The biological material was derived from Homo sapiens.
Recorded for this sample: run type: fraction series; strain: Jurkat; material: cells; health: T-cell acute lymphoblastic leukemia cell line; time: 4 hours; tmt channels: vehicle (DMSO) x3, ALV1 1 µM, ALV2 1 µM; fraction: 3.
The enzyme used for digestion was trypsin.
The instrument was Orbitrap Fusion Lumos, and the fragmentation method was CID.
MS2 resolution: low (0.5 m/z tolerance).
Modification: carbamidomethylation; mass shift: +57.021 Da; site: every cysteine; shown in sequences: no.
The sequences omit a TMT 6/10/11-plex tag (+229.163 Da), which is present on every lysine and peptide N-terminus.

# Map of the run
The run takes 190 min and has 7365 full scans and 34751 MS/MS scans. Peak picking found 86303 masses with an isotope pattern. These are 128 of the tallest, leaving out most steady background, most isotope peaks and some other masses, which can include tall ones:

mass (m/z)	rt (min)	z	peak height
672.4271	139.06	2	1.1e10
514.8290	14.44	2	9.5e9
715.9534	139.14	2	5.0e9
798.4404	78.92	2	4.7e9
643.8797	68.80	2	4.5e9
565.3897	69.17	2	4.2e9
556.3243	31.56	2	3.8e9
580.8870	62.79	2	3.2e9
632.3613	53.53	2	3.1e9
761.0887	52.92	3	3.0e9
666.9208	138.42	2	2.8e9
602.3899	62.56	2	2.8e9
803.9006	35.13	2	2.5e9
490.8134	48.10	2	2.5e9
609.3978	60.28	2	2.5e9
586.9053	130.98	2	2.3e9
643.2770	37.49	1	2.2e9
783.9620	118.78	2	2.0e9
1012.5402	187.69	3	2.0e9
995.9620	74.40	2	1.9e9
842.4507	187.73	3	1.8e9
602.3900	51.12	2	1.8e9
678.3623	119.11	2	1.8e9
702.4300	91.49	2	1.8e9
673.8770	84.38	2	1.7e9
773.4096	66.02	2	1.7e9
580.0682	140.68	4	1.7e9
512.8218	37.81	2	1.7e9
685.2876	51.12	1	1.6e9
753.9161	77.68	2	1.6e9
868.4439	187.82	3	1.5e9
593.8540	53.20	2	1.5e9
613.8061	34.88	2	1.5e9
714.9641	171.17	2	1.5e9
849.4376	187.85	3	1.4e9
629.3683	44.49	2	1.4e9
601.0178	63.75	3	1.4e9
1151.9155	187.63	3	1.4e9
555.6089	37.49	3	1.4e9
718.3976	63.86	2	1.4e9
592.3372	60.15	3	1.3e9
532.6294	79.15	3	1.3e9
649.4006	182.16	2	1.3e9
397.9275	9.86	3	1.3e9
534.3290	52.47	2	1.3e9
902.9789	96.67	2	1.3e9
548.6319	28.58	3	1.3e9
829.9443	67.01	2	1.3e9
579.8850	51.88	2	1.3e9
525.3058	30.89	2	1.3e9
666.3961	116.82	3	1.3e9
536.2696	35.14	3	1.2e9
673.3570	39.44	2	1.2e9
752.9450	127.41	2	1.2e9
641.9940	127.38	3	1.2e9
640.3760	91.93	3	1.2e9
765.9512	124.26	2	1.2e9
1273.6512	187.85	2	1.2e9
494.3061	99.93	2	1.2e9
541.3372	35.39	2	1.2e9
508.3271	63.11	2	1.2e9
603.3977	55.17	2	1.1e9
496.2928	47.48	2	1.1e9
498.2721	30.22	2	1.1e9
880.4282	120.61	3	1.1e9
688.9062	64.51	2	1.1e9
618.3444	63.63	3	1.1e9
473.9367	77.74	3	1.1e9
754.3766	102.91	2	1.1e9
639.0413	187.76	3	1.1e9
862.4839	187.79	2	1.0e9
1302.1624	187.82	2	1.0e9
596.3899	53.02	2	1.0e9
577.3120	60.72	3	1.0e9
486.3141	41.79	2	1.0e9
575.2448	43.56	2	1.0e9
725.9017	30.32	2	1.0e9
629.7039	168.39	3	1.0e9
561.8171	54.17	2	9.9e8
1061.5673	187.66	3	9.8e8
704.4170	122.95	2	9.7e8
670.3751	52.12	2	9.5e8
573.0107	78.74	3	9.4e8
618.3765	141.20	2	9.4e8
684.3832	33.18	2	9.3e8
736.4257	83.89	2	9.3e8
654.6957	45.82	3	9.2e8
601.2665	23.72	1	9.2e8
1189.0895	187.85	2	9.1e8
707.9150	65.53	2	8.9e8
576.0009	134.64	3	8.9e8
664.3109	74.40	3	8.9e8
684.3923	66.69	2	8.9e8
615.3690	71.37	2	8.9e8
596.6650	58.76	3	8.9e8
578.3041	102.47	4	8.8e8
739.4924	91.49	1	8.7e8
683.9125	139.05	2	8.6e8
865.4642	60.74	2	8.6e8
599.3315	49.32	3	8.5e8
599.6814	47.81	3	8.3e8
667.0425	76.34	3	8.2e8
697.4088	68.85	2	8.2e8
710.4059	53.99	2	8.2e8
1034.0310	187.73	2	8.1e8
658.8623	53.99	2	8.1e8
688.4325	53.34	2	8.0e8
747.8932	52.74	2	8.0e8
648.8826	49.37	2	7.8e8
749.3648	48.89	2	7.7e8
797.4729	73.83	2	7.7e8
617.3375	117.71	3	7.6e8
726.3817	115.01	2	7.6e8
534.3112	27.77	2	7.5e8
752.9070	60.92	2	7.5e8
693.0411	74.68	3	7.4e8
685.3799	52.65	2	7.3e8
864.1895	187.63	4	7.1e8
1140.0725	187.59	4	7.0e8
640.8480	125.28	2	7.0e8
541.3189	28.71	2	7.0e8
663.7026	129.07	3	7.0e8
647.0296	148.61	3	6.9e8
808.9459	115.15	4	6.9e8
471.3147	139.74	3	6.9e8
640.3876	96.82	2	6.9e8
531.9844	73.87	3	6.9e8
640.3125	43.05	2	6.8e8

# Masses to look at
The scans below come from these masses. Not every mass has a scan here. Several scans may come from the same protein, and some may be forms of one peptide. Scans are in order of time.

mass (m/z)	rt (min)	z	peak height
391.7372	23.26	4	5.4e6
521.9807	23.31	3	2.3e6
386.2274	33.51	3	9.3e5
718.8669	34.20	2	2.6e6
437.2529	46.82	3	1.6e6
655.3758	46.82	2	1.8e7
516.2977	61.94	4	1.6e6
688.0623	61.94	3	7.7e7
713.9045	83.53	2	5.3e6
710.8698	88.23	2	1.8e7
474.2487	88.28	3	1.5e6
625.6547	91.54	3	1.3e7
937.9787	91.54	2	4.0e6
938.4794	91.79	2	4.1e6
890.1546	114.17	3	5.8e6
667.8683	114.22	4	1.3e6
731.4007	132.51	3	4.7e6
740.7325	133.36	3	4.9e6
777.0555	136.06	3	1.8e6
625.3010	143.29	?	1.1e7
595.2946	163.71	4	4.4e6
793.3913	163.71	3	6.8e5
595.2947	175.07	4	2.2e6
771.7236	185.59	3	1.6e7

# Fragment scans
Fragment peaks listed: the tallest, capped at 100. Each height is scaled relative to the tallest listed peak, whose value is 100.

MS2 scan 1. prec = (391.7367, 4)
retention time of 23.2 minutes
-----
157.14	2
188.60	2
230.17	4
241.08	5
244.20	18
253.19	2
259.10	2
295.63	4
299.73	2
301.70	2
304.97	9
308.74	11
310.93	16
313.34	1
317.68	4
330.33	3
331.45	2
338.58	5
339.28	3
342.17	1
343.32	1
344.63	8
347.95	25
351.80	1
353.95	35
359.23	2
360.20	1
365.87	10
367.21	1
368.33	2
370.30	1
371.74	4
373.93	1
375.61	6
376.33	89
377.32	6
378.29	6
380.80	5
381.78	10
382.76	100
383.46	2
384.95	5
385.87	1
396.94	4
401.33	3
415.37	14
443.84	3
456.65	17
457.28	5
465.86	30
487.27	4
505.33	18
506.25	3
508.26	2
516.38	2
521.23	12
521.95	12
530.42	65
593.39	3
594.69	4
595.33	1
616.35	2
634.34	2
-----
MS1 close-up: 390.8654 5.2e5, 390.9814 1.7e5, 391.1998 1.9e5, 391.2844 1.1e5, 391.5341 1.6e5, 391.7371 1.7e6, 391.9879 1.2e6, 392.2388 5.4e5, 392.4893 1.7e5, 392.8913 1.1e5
Interpreted peaks: 244.20 = b(4)+++ or y(2)-H2O++ | 310.93 = b(6)+++ | 353.95 = b(7)+++ | 365.87 = b(4)++ | 376.33 = y(1) | 377.32 = y(1) iso1 | 415.37 = b(5)++ | 465.86 = b(6)++ | 505.33 = y(2) | 506.25 = y(2) iso1 | 530.42 = b(7)++ | 593.39 = b(3) | 616.35 = y(3)-H2O | 634.34 = y(3)
Assignment: LLHHVTEEK
Reliability: almost certain, 99%
Source protein: Ribonuclease H2 subunit B (RNASEH2B, Q5TBB1)

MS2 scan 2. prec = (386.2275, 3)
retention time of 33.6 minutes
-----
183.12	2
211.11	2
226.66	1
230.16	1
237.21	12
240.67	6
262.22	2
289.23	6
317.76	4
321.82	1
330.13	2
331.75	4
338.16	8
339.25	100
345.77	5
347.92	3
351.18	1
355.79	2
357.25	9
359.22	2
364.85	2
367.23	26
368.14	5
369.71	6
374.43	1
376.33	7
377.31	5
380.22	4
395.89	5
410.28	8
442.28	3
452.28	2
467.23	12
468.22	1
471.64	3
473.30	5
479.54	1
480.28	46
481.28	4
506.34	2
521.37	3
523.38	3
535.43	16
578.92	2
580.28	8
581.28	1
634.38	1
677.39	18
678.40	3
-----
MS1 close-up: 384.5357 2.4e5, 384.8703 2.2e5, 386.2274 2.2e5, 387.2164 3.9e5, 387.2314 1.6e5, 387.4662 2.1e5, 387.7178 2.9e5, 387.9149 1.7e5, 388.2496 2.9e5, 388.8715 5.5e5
Interpreted peaks: 240.67 = b(2)++ | 338.16 = y(2) | 339.25 = a(1) or y(5)++ | 345.77 = b(4)++ | 367.23 = b(1) | 368.14 = b(1) iso1 | 395.89 = y(6)++ | 410.28 = b(5)++ | 467.23 = y(3) | 468.22 = y(3) iso1 | 480.28 = b(2) | 481.28 = b(2) iso1 | 580.28 = y(4) | 581.28 = y(4) iso1 | 677.39 = y(5) | 678.40 = y(5) iso1
Assignment: HLPLEYR
Reliability: almost certain, 99%
Source protein: Centromere protein T (CENPT, Q96BT3)

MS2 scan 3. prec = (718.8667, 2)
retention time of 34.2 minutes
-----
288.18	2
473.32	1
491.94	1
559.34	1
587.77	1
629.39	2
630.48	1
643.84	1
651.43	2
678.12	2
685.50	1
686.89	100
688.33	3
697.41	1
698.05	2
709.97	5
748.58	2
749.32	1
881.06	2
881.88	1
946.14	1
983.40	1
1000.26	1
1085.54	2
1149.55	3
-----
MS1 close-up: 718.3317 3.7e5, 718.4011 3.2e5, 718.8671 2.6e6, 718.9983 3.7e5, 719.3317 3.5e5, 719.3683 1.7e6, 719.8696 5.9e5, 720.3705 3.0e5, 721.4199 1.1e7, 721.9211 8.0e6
Interpreted peaks: 288.18 = y(2) | 559.34 = b(3) | 688.33 = b(4) | 709.97 = prec-H2O++ | 1149.55 = b(8)
Assignment: SIEEAM[Oxidation]NEIR
Reliability: highly likely, 90%
Source protein: Sperm-associated antigen 7 (SPAG7, O75391)

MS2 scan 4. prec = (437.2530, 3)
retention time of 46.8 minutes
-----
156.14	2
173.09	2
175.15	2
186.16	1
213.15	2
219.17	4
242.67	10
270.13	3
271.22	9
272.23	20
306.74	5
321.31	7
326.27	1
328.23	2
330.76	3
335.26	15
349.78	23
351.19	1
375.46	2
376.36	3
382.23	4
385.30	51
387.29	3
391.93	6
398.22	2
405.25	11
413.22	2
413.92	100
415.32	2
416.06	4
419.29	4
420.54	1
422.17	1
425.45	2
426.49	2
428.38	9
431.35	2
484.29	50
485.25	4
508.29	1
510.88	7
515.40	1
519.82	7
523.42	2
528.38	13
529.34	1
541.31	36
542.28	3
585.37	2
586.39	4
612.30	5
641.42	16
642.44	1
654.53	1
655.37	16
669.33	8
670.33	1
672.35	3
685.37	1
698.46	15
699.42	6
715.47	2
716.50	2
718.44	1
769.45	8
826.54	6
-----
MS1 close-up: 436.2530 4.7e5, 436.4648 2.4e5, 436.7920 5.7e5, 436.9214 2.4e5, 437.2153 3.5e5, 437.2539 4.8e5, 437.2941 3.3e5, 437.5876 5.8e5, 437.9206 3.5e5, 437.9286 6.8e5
Interpreted peaks: 175.15 = y(1) | 242.67 = y(4)++ | 271.22 = y(5)++ | 272.23 = y(2) | 306.74 = y(6)++ | 335.26 = y(7)++ | 349.78 = b(6)++ | 385.30 = b(7)++ | 391.93 = y(8)++ | 413.92 = b(8)++ | 484.29 = y(4) | 485.25 = y(4) iso1 | 519.82 = b(10)++ | 528.38 = b(4) | 529.34 = b(4) iso1 | 541.31 = y(5) | 542.28 = y(5) iso1 | 612.30 = y(6) | 641.42 = b(5) | 642.44 = b(5) iso1 | 669.33 = y(7) | 670.33 = y(7) iso1 | 698.46 = b(6) | 699.42 = b(6) iso1 | 769.45 = b(7) | 826.54 = b(8)
Assignment: AGGLLGAGPDPR
Reliability: almost certain, 99%
Source protein: Decreased expression in renal and prostate cancer protein (DERPC, P0CG12)

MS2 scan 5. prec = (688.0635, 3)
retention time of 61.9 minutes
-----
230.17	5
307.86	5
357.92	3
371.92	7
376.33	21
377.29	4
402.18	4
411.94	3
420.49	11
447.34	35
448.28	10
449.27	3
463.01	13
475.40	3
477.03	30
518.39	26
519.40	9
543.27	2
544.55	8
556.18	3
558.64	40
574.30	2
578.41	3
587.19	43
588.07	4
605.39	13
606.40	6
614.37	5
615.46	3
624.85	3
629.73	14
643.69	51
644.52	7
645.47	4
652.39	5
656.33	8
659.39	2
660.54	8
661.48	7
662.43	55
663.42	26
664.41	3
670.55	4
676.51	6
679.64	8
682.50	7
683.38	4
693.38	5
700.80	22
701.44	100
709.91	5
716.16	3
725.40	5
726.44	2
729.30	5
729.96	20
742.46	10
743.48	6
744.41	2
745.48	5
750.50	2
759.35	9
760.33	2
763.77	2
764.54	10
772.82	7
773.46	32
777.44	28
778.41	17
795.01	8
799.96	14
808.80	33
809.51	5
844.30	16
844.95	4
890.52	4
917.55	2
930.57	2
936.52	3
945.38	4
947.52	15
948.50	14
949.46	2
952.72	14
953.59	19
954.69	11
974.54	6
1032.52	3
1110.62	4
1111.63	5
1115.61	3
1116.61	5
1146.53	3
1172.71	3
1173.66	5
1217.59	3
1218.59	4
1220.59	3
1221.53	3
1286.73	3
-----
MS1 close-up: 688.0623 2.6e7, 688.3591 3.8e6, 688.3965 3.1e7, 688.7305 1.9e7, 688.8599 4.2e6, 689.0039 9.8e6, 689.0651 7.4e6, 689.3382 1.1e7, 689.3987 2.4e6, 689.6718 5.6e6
Interpreted peaks: 376.33 = y(1) | 377.29 = y(1) iso1 | 420.49 = b(5)++ | 447.34 = y(2) | 448.28 = y(2) iso1 | 477.03 = b(6)++ | 518.39 = y(3) | 519.40 = y(3) iso1 | 558.64 = b(7)++ | 587.19 = b(8)++ | 605.39 = y(4) | 606.40 = y(4) iso1 | 614.37 = b(3) | 643.69 = b(9)++ | 662.43 = y(5) | 663.42 = y(5) iso1 | 700.80 = b(10)++ | 742.46 = b(4) | 743.48 = b(4) iso1 | 759.35 = y(6)-H2O | 760.33 = y(6)-H2O iso1 | 777.44 = y(6) | 778.41 = y(6) iso1 | 808.80 = b(13)++ | 844.30 = b(14)++ | 890.52 = y(7) | 947.52 = y(8) | 952.72 = b(6) | 1110.62 = y(9) | 1115.61 = b(7) | 1172.71 = b(8)
Assignment: RVEQPLYGLDGSAAK
Reliability: almost certain, 99%
Source protein: Serine/threonine-protein kinase tousled-like 2 (TLK2, Q86UE8)

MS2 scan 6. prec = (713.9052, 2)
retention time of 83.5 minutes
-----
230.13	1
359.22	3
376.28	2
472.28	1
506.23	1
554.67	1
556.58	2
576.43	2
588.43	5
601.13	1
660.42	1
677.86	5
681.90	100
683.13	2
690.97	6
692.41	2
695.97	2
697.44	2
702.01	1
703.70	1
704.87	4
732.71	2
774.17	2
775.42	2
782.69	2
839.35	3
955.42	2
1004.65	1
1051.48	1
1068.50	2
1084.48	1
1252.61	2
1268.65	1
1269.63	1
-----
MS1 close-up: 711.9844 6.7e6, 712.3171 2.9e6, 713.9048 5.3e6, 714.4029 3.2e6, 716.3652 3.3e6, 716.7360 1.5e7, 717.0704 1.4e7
Interpreted peaks: 376.28 = y(1) | 588.43 = y(3) | 704.87 = prec-H2O++ | 839.35 = b(5)
Assignment: EFM[Oxidation]ADLVK
Reliability: highly likely, 90%
Source protein: Metallophosphoesterase MPPED2 (MPPED2, Q15777)

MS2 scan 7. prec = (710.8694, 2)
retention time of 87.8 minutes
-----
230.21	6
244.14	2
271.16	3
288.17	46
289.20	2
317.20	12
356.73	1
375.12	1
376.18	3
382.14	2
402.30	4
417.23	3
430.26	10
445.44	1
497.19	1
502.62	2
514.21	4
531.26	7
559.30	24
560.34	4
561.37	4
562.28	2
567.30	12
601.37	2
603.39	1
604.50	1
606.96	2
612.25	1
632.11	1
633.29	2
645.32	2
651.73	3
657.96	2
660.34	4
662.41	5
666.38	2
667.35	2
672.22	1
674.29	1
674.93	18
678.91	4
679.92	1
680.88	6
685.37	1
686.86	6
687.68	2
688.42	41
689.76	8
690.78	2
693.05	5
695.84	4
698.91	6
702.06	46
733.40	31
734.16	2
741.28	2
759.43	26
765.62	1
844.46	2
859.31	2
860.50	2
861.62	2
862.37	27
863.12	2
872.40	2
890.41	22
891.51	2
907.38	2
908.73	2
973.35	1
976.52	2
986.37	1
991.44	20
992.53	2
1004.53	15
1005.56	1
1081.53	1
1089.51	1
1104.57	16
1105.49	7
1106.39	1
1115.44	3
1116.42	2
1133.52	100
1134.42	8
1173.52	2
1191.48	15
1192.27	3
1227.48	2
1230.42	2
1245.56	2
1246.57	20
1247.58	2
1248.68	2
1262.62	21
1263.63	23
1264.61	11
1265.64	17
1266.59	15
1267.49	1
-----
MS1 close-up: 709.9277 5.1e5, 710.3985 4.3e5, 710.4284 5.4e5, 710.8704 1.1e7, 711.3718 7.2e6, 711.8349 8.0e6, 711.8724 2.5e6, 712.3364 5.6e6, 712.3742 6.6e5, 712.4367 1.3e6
Compared with scan 3, the neutral mass is about 15.99 Da lighter. The peaks in common include scan 3's b(3), b(4) and y(2). Moved by the same mass: scan 3's b(8) to 1133.52.
Interpreted peaks: 271.16 = y(2)-NH3 | 288.17 = y(2) | 317.20 = b(1) | 402.30 = a(2) | 417.23 = y(3) | 430.26 = b(2) | 514.21 = y(4)-NH3 | 559.30 = b(3) | 560.34 = b(3) iso1 | 645.32 = y(5)-NH3 | 660.34 = a(4) | 662.41 = y(5) | 688.42 = b(4) | 702.06 = prec-H2O++ | 733.40 = y(6) | 759.43 = b(5) | 844.46 = y(7)-H2O | 862.37 = y(7) | 890.41 = b(6) | 891.51 = b(6) iso1 | 976.52 = a(7) | 991.44 = y(8) | 992.53 = y(8) iso1 | 1004.53 = b(7) | 1005.56 = b(7) iso1 | 1104.57 = y(9) | 1115.44 = b(8)-H2O | 1133.52 = b(8) | 1134.42 = b(8) iso1 | 1246.57 = b(9) | 1247.58 = b(9) iso1
Assignment: SIEEAMNEIR
Reliability: almost certain, 99%
Source protein: Sperm-associated antigen 7 (SPAG7, O75391)

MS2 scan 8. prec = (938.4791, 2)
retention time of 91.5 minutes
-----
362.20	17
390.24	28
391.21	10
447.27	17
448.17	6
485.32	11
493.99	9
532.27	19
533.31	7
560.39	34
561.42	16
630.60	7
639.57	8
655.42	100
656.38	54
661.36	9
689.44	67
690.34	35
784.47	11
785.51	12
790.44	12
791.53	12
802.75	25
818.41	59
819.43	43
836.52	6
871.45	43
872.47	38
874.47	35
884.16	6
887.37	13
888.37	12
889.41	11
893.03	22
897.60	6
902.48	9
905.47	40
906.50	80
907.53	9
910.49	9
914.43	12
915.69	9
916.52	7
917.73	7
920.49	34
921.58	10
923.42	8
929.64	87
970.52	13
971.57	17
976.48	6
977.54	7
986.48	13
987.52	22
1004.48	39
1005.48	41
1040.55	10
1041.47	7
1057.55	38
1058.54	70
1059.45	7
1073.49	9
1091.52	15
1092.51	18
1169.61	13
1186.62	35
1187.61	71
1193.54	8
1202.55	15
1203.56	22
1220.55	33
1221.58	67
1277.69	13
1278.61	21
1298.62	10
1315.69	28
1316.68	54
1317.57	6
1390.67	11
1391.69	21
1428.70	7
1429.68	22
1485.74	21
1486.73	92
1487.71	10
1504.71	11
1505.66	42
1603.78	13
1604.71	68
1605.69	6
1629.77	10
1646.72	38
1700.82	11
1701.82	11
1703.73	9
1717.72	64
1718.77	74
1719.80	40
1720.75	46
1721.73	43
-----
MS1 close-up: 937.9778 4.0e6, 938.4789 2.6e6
Interpreted peaks: 362.20 = a(1) | 390.24 = b(1) | 391.21 = b(1) iso1 | 447.27 = b(2) | 448.17 = b(2) iso1 | 485.32 = y(4) | 532.27 = a(3) | 560.39 = b(3) | 561.42 = b(3) iso1 | 655.42 = y(6) | 656.38 = y(6) iso1 | 661.36 = a(4) | 689.44 = b(4) | 690.34 = b(4) iso1 | 784.47 = y(7) | 790.44 = a(5) | 818.41 = b(5) | 871.45 = y(8) | 887.37 = b(6)-H2O | 905.47 = b(6) | 970.52 = y(9) | 976.48 = a(7) | 986.48 = b(7)-H2O | 1004.48 = b(7) | 1040.55 = y(10)-NH3 | 1041.47 = y(10)-NH3 iso1 | 1057.55 = y(10) | 1073.49 = b(8)-H2O | 1091.52 = b(8) | 1169.61 = y(11)-NH3 | 1186.62 = y(11) | 1202.55 = b(9)-H2O | 1220.55 = b(9) | 1277.69 = b(10) | 1298.62 = y(12)-NH3 | 1315.69 = y(12) | 1390.67 = b(11) | 1428.70 = y(13) | 1485.74 = y(14) | 1486.73 = b(12)-H2O | 1504.71 = b(12) | 1603.78 = b(13) | 1700.82 = b(14) | 1701.82 = b(14) iso1
Assignment: CGLEESVSEGLNVPR selected as M+1
Reliability: almost certain, 98%
Source protein: Protein phosphatase 1 regulatory subunit 35 (PPP1R35, Q8TAP8)

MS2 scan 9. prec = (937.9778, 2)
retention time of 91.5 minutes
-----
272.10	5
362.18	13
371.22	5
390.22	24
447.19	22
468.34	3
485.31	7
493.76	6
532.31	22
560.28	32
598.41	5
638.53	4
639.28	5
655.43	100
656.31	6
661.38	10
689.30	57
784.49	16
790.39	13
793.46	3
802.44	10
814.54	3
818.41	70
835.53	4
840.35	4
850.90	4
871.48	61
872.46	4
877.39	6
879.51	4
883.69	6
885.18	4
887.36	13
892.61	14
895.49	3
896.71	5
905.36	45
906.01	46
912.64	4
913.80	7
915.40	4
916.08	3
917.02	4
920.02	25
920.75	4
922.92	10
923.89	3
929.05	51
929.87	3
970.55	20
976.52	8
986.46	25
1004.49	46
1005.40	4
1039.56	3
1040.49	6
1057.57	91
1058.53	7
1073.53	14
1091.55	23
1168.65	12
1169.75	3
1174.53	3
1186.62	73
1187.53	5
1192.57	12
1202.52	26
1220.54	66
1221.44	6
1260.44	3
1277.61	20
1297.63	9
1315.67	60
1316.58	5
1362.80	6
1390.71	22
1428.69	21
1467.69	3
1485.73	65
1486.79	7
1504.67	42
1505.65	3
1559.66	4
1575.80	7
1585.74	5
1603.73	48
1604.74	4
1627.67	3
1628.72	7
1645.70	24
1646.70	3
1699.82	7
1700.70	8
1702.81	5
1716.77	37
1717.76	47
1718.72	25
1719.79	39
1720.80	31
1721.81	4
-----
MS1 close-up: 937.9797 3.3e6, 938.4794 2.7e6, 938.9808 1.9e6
Interpreted peaks: 272.10 = y(2) | 362.18 = a(1) | 371.22 = y(3) | 390.22 = b(1) | 447.19 = b(2) | 468.34 = y(4)-NH3 | 485.31 = y(4) | 532.31 = a(3) | 560.28 = b(3) | 598.41 = y(5) | 655.43 = y(6) | 656.31 = y(6) iso1 | 661.38 = a(4) | 689.30 = b(4) | 784.49 = y(7) | 790.39 = a(5) | 818.41 = b(5) | 871.48 = y(8) | 872.46 = y(8) iso1 | 877.39 = a(6) | 887.36 = b(6)-H2O | 905.36 = b(6) | 929.05 = prec-H2O++ | 970.55 = y(9) | 976.52 = a(7) | 986.46 = b(7)-H2O | 1004.49 = b(7) | 1005.40 = b(7) iso1 | 1039.56 = y(10)-H2O | 1040.49 = y(10)-NH3 | 1057.57 = y(10) | 1058.53 = y(10) iso1 | 1073.53 = b(8)-H2O | 1091.55 = b(8) | 1168.65 = y(11)-H2O | 1169.75 = y(11)-H2O iso1 | 1186.62 = y(11) | 1187.53 = y(11) iso1 | 1192.57 = a(9) | 1202.52 = b(9)-H2O | 1220.54 = b(9) | 1221.44 = b(9) iso1 | 1277.61 = b(10) | 1297.63 = y(12)-H2O | 1315.67 = y(12) | 1316.58 = y(12) iso1 | 1390.71 = b(11) | 1428.69 = y(13) | 1467.69 = y(14)-H2O | 1485.73 = y(14) | 1504.67 = b(12) | 1505.65 = b(12) iso1 | 1575.80 = a(13) | 1585.74 = b(13)-H2O | 1603.73 = b(13) | 1604.74 = b(13) iso1
Assignment: CGLEESVSEGLNVPR
Reliability: almost certain, 99%
Source protein: Protein phosphatase 1 regulatory subunit 35 (PPP1R35, Q8TAP8)

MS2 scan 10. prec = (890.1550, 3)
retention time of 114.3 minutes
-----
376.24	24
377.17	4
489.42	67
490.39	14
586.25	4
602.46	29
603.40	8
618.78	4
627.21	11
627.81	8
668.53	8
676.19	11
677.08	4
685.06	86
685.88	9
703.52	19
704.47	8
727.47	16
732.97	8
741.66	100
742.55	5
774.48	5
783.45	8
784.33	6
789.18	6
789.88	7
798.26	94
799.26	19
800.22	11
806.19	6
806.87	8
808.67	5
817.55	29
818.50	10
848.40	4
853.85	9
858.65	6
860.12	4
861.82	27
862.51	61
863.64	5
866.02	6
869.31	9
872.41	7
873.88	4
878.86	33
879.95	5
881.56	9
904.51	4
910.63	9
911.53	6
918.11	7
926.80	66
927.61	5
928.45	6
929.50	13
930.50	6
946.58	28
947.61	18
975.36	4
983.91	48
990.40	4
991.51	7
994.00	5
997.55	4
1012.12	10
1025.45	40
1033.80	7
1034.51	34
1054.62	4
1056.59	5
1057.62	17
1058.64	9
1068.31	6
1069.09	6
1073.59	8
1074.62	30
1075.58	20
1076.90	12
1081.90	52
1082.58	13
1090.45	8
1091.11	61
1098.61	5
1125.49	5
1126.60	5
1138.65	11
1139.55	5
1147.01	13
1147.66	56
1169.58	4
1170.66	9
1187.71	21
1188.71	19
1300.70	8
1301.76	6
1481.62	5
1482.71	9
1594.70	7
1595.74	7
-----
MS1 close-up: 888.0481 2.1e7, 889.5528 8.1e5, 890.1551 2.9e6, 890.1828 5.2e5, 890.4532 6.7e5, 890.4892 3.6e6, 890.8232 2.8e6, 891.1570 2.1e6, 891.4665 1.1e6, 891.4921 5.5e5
Interpreted peaks: 376.24 = y(1) | 377.17 = y(1) iso1 | 489.42 = y(2) | 490.39 = y(2) iso1 | 602.46 = y(3) | 603.40 = y(3) iso1 | 627.21 = b(9)++ | 685.06 = b(10)++ | 703.52 = y(4) | 704.47 = y(4) iso1 | 741.66 = b(11)++ | 798.26 = b(12)++ | 817.55 = y(5) | 818.50 = y(5) iso1 | 861.82 = b(13)++ | 910.63 = b(6) | 911.53 = b(6) iso1 | 926.80 = b(14)++ | 929.50 = y(6)-NH3 | 930.50 = y(6)-NH3 iso1 | 946.58 = y(6) | 947.61 = y(6) iso1 | 983.91 = b(15)++ | 997.55 = b(7) | 1056.59 = y(7)-H2O | 1057.62 = y(7)-NH3 | 1058.64 = y(7)-NH3 iso1 | 1074.62 = y(7) | 1075.58 = y(7) iso1 | 1090.45 = b(17)++ | 1125.49 = b(8) | 1147.01 = b(18)++ | 1170.66 = y(8)-NH3 | 1187.71 = y(8) | 1188.71 = y(8) iso1 | 1300.70 = y(9) | 1301.76 = y(9) iso1 | 1481.62 = b(11) | 1594.70 = b(12) | 1595.74 = b(12) iso1
Assignment: PFGHNQSQQDILQENTILK
Reliability: almost certain, 99%
Source protein: Serine/threonine-protein kinase tousled-like 2 (TLK2, Q86UE8) (or a close relative)

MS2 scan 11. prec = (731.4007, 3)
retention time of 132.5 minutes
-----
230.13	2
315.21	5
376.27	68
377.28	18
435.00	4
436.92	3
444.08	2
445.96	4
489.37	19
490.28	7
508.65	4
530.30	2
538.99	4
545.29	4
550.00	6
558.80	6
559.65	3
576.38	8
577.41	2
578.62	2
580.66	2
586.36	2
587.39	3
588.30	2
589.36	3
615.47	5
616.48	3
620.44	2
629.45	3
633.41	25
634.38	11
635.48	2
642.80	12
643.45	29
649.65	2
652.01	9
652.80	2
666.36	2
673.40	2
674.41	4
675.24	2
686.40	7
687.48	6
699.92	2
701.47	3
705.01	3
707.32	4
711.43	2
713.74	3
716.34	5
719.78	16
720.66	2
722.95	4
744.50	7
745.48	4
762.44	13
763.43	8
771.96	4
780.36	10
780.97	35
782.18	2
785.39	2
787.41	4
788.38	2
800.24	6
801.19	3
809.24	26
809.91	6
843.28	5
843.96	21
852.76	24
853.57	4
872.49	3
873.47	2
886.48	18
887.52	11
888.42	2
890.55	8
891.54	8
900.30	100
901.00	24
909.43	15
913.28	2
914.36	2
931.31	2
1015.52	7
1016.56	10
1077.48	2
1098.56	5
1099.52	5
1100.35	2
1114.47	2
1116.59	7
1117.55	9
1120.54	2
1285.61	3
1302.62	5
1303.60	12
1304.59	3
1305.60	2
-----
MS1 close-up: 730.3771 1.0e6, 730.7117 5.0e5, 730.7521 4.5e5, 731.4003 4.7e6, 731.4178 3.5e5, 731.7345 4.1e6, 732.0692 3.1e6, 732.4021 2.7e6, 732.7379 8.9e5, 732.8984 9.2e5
Interpreted peaks: 376.27 = y(1) | 377.28 = y(1) iso1 | 489.37 = y(2) | 490.28 = y(2) iso1 | 558.80 = b(8)++ | 576.38 = y(3) | 577.41 = y(3) iso1 | 587.39 = b(3) | 589.36 = y(8)++ | 615.47 = y(4)-H2O | 616.48 = y(4)-H2O iso1 | 633.41 = y(4) | 634.38 = y(4) iso1 | 642.80 = b(9)-H2O++ | 652.01 = b(9)++ | 686.40 = b(4) | 762.44 = y(5) | 763.43 = y(5) iso1 | 780.36 = b(11)++ | 787.41 = b(5) | 788.38 = b(5) iso1 | 809.24 = b(12)++ | 852.76 = b(13)++ or y(13)++ | 872.49 = y(6)-H2O | 886.48 = b(6) | 887.52 = b(6) iso1 | 890.55 = y(6) | 900.30 = b(14)-H2O++ | 909.43 = b(14)++ | 1015.52 = b(7) | 1098.56 = b(8)-H2O | 1116.59 = b(8) | 1302.62 = b(9)
Assignment: EEVVTVETWQEGSLK
Reliability: almost certain, 99%
Source protein: Glutathione S-transferase P (GSTP1, P09211)

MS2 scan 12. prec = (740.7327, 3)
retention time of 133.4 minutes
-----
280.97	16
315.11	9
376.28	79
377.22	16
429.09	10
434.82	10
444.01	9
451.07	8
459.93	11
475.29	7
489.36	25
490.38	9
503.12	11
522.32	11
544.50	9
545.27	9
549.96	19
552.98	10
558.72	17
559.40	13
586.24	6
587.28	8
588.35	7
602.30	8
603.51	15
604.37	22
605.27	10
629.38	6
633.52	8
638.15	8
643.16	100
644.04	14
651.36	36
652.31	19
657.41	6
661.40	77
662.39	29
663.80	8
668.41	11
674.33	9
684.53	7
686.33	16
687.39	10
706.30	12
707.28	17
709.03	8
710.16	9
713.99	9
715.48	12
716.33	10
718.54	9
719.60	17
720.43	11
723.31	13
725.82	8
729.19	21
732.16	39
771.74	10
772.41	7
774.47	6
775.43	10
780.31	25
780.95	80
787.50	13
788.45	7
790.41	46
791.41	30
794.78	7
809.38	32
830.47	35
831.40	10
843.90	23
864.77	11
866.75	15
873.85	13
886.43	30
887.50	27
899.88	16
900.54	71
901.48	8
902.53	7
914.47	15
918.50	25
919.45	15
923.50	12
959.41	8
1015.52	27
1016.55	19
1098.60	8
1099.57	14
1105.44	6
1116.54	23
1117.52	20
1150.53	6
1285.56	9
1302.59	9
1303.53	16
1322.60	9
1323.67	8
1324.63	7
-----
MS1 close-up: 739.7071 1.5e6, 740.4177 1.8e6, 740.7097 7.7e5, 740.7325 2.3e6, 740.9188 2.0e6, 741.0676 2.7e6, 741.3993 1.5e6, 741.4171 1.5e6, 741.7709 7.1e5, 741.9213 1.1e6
Relative to scan 11, the neutral mass is about 28.00 Da heavier. Recurring here: scan 11's b(7), b(8), b(8)++, b(9), b(11)++, b(12)++, y(1) and y(2). Shifted by that mass, divided by the ion's charge: scan 11's y(3) to 604.37, y(4) to 661.40, y(5) to 790.41, y(6) to 918.50, y(8)++ to 603.51.
Interpreted peaks: 376.28 = y(1) | 377.22 = y(1) iso1 | 459.93 = y(6)++ | 489.36 = y(2) | 490.38 = y(2) iso1 | 549.96 = b(8)-H2O++ | 552.98 = y(7)++ | 558.72 = b(8)++ | 587.28 = b(3) | 603.51 = y(8)++ | 604.37 = y(3) | 605.27 = y(3) iso1 | 643.16 = b(9)-H2O++ | 661.40 = y(4) | 662.39 = y(4) iso1 | 686.33 = b(4) | 772.41 = y(5)-H2O | 780.31 = b(11)++ | 787.50 = b(5) | 788.45 = b(5) iso1 | 790.41 = y(5) | 791.41 = y(5) iso1 | 809.38 = b(12)++ | 886.43 = b(6) | 918.50 = y(6) | 919.45 = y(6) iso1 | 1015.52 = b(7) | 1016.55 = b(7) iso1 | 1098.60 = b(8)-H2O | 1116.54 = b(8) | 1117.52 = b(8) iso1 | 1302.59 = b(9)
Assignment: EEVVTVETWQEGS[Formyl]LK
Reliability: highly likely, 90%
Source protein: Glutathione S-transferase P (GSTP1, P09211)

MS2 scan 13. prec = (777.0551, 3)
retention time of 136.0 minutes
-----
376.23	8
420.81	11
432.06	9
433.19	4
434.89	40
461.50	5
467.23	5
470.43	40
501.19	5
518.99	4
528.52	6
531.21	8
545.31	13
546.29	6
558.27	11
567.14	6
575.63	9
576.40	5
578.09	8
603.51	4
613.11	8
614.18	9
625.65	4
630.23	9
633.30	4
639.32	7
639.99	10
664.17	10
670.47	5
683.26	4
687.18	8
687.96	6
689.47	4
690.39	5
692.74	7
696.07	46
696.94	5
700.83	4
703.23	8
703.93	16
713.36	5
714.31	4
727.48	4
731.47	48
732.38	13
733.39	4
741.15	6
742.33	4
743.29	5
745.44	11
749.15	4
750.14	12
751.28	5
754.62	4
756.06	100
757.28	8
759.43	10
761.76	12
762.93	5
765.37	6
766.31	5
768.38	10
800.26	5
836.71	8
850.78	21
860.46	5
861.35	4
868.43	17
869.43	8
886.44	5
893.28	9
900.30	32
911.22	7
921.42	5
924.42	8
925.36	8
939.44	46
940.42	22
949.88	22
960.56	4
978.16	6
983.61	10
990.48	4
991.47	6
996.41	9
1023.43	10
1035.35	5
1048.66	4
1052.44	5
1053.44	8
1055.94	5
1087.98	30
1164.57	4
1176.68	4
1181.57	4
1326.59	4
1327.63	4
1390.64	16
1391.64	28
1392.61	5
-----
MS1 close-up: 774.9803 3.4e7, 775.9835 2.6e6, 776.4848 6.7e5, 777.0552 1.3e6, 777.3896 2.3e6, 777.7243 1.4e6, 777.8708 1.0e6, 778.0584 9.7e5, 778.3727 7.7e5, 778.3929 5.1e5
Interpreted peaks: 432.06 = y(3) | 434.89 = b(6)++ | 470.43 = b(7)++ | 531.21 = y(4) | 545.31 = b(3) | 546.29 = b(3) iso1 | 575.63 = b(9)++ | 630.23 = y(5) | 696.07 = y(11)++ | 713.36 = b(5)-H2O | 731.47 = y(12)++ | 759.43 = y(6)-H2O | 768.38 = b(12)-NH3++ or b(12)-H2O++ | 850.78 = b(13)++ | 868.43 = b(6) | 869.43 = b(6) iso1 | 893.28 = y(15)++ | 900.30 = b(14)++ | 921.42 = b(7)-H2O | 924.42 = y(7) | 939.44 = b(7) | 940.42 = b(7) iso1 | 1023.43 = b(16)++ | 1052.44 = y(8) | 1087.98 = b(17)++ | 1390.64 = y(11)
Assignment: SLDADHAPLQQFFVVM[Oxidation]EH
Reliability: almost certain, 99%
Source protein: RUN and FYVE domain-containing protein 1 (RUFY1, Q96T51)

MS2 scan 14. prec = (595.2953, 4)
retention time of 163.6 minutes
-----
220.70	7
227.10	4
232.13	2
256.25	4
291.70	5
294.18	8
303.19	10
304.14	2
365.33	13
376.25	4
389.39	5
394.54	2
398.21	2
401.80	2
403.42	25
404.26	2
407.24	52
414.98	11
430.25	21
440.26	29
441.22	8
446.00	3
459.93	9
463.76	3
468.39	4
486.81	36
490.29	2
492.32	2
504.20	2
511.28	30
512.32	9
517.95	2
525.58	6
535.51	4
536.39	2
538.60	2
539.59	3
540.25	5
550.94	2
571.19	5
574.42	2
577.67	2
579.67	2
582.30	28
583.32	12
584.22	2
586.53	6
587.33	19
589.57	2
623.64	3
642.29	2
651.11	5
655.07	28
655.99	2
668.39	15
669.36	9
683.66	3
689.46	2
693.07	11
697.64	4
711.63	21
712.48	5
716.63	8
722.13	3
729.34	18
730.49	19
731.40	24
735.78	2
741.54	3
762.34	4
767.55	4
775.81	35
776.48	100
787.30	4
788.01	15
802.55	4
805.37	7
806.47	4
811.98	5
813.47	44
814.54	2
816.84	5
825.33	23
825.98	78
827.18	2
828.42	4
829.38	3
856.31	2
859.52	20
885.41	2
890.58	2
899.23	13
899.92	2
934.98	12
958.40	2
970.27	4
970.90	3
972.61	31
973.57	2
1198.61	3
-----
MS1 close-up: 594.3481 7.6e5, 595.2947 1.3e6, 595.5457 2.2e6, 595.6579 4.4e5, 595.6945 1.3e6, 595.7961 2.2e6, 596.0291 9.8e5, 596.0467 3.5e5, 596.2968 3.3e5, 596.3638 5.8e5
Interpreted peaks: 232.13 = y(2) | 291.70 = y(6)++ | 303.19 = y(3) | 365.33 = y(7)++ or a(1) | 403.42 = b(4)++ | 414.98 = y(8)++ | 440.26 = y(4) | 441.22 = y(4) iso1 | 459.93 = b(5)++ | 511.28 = y(5) | 582.30 = y(6) | 583.32 = y(6) iso1 | 655.07 = b(8)++ | 668.39 = b(3) | 693.07 = b(15)+++ | 711.63 = b(9)++ | 729.34 = y(7) | 775.81 = b(10)++ | 805.37 = b(4) | 806.47 = b(4) iso1 | 825.33 = b(11)++ | 828.42 = y(8) | 899.23 = b(12)++
Assignment: YFQHLCDDLEVFAAHAGR
Reliability: almost certain, 99%
Source protein: Centromere protein T (CENPT, Q96BT3)

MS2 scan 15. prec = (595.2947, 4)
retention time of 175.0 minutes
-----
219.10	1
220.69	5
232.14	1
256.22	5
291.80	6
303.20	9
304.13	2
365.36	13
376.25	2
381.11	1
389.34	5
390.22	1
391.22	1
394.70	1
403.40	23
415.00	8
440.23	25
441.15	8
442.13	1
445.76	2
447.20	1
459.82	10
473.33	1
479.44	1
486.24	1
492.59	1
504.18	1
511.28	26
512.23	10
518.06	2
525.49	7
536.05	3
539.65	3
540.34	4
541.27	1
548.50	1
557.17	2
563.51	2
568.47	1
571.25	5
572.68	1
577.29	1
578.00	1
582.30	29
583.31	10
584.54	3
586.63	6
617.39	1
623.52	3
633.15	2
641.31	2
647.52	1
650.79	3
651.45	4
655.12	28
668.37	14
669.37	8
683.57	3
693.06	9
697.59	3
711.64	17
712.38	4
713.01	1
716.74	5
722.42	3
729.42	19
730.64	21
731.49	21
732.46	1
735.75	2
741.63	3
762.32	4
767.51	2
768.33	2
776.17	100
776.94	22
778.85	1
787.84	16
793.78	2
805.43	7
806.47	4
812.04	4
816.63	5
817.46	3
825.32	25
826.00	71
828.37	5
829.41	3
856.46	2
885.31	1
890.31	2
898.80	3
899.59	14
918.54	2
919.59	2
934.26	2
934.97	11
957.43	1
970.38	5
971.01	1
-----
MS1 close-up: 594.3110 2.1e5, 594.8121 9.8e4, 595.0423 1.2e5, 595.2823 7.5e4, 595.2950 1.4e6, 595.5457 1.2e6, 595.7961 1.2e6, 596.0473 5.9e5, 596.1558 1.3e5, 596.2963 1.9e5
Same precursor as scan 14, but 11 min later. Shared peaks include that scan's b(15)+++, y(3), y(4), y(5), y(6), y(7), y(8) and y(8)++.
Interpreted peaks: 303.20 = y(3) | 365.36 = y(7)++ or a(1) | 403.40 = b(4)++ | 415.00 = y(8)++ | 440.23 = y(4) | 441.15 = y(4) iso1 | 459.82 = b(5)++ | 511.28 = y(5) | 512.23 = y(5) iso1 | 540.34 = b(2) | 541.27 = b(2) iso1 | 582.30 = y(6) | 583.31 = y(6) iso1 | 650.79 = y(12)++ | 655.12 = b(8)++ | 668.37 = b(3) | 693.06 = b(15)+++ | 711.64 = b(9)++ | 712.38 = y(7)-NH3 | 729.42 = y(7) | 730.64 = y(13)++ | 776.17 = b(10)++ | 787.84 = y(14)++ | 805.43 = b(4) | 806.47 = b(4) iso1 | 825.32 = b(11)++ | 828.37 = y(8) | 829.41 = y(8) iso1
Assignment: YFQHLCDDLEVFAAHAGR
Reliability: almost certain, 99%
Source protein: Centromere protein T (CENPT, Q96BT3)

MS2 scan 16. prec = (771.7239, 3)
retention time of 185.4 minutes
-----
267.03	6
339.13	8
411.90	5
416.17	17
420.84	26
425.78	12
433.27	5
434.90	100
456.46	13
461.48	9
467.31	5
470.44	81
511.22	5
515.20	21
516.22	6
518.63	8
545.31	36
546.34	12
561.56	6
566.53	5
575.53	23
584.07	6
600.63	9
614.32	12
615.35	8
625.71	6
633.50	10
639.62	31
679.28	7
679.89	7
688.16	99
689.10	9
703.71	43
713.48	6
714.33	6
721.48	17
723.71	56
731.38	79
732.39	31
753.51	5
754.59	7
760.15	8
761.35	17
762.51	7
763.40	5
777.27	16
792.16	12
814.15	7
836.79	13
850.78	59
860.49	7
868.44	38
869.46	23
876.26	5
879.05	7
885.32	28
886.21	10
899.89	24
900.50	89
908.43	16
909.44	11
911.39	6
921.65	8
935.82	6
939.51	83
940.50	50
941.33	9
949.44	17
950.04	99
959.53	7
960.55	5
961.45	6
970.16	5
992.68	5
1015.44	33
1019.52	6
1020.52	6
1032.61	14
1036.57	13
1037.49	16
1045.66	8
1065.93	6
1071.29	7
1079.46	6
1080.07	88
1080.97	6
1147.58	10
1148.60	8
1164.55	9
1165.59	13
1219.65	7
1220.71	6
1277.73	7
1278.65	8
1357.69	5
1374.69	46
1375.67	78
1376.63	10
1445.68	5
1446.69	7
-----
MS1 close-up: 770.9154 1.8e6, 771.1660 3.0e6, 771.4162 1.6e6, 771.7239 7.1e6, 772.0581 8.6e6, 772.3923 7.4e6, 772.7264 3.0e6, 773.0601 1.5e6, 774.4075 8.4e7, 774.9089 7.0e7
Against scan 13, the neutral mass is about 15.99 Da lighter. Recurring here: that scan's b(3), b(6), b(6)++, b(7), b(7)++, b(9)++, b(13)++ and b(14)++. Shifted by that mass, divided by the ion's charge: scan 13's b(16)++ to 1015.44, y(3) to 416.17, y(4) to 515.20, y(5) to 614.32, y(7) to 908.43.
Interpreted peaks: 267.03 = y(2)-H2O | 416.17 = y(3) | 434.90 = b(6)++ | 470.44 = b(7)++ | 515.20 = y(4) | 516.22 = y(4) iso1 | 545.31 = b(3) | 546.34 = b(3) iso1 | 575.53 = b(9)++ | 614.32 = y(5) | 639.62 = b(10)++ or y(10)++ | 688.16 = y(11)++ | 703.71 = b(11)++ | 723.71 = y(12)++ | 731.38 = b(5) | 732.39 = b(5) iso1 | 761.35 = y(6) | 762.51 = y(6) iso1 | 777.27 = b(12)++ | 792.16 = y(13)++ | 850.78 = b(13)++ | 868.44 = b(6) | 869.46 = b(6) iso1 | 885.32 = y(15)++ | 899.89 = b(14)++ | 908.43 = y(7) | 909.44 = y(7) iso1 | 939.51 = b(7) | 940.50 = b(7) iso1 | 949.44 = b(15)++ | 1015.44 = b(16)++ | 1036.57 = b(8) or y(8) | 1079.46 = b(17)++ | 1164.55 = y(9) | 1357.69 = y(11)-NH3 | 1374.69 = y(11) | 1445.68 = y(12)
Assignment: SLDADHAPLQQFFVVMEH
Reliability: almost certain, 99%
Source protein: RUN and FYVE domain-containing protein 1 (RUFY1, Q96T51)

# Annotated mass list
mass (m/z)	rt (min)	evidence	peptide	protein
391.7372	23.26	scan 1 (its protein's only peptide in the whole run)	LLHHVTEEK	RNASEH2B (rests on one peptide)
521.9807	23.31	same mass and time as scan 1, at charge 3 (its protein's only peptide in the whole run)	LLHHVTEEK	RNASEH2B (rests on one peptide)
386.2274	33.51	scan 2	HLPLEYR	CENPT
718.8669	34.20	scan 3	SIEEAM[Oxidation]NEIR	SPAG7
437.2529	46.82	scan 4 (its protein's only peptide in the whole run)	AGGLLGAGPDPR	DERPC (rests on one peptide)
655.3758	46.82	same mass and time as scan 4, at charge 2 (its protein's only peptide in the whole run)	AGGLLGAGPDPR	DERPC (rests on one peptide)
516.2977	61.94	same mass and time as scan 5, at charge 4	RVEQPLYGLDGSAAK	TLK2
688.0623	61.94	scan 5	RVEQPLYGLDGSAAK	TLK2
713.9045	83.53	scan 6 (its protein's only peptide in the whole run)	EFM[Oxidation]ADLVK	MPPED2 (rests on one peptide)
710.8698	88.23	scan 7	SIEEAMNEIR	SPAG7
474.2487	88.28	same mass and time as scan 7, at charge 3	SIEEAMNEIR	SPAG7
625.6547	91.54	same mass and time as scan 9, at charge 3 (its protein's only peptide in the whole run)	CGLEESVSEGLNVPR	PPP1R35 (rests on one peptide)
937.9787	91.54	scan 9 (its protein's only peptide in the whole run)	CGLEESVSEGLNVPR	PPP1R35 (rests on one peptide)
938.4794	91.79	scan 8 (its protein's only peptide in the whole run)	CGLEESVSEGLNVPR selected as M+1	PPP1R35 (rests on one peptide)
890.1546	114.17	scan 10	PFGHNQSQQDILQENTILK	TLK2 (or a close relative)
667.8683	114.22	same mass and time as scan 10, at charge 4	PFGHNQSQQDILQENTILK	TLK2 (or a close relative)
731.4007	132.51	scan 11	EEVVTVETWQEGSLK	GSTP1
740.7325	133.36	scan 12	EEVVTVETWQEGS[Formyl]LK	GSTP1
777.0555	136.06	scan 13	SLDADHAPLQQFFVVM[Oxidation]EH	RUFY1
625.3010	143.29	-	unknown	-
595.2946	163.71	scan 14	YFQHLCDDLEVFAAHAGR	CENPT
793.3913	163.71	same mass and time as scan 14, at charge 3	YFQHLCDDLEVFAAHAGR	CENPT
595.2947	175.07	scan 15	YFQHLCDDLEVFAAHAGR	CENPT
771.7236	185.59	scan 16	SLDADHAPLQQFFVVMEH	RUFY1

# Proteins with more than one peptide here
- Scans 2, 14 and 15: 2 peptides of Centromere protein T (CENPT, Q96BT3). These scans cover residues 490-507 and 538-544 of its 561 residues.
- Scans 5 and 10: 2 peptides of Serine/threonine-protein kinase tousled-like 2 (TLK2, Q86UE8). These scans cover residues 123-137 and 680-698 of its 772 residues. 1 of the peptides could also come from a close relative.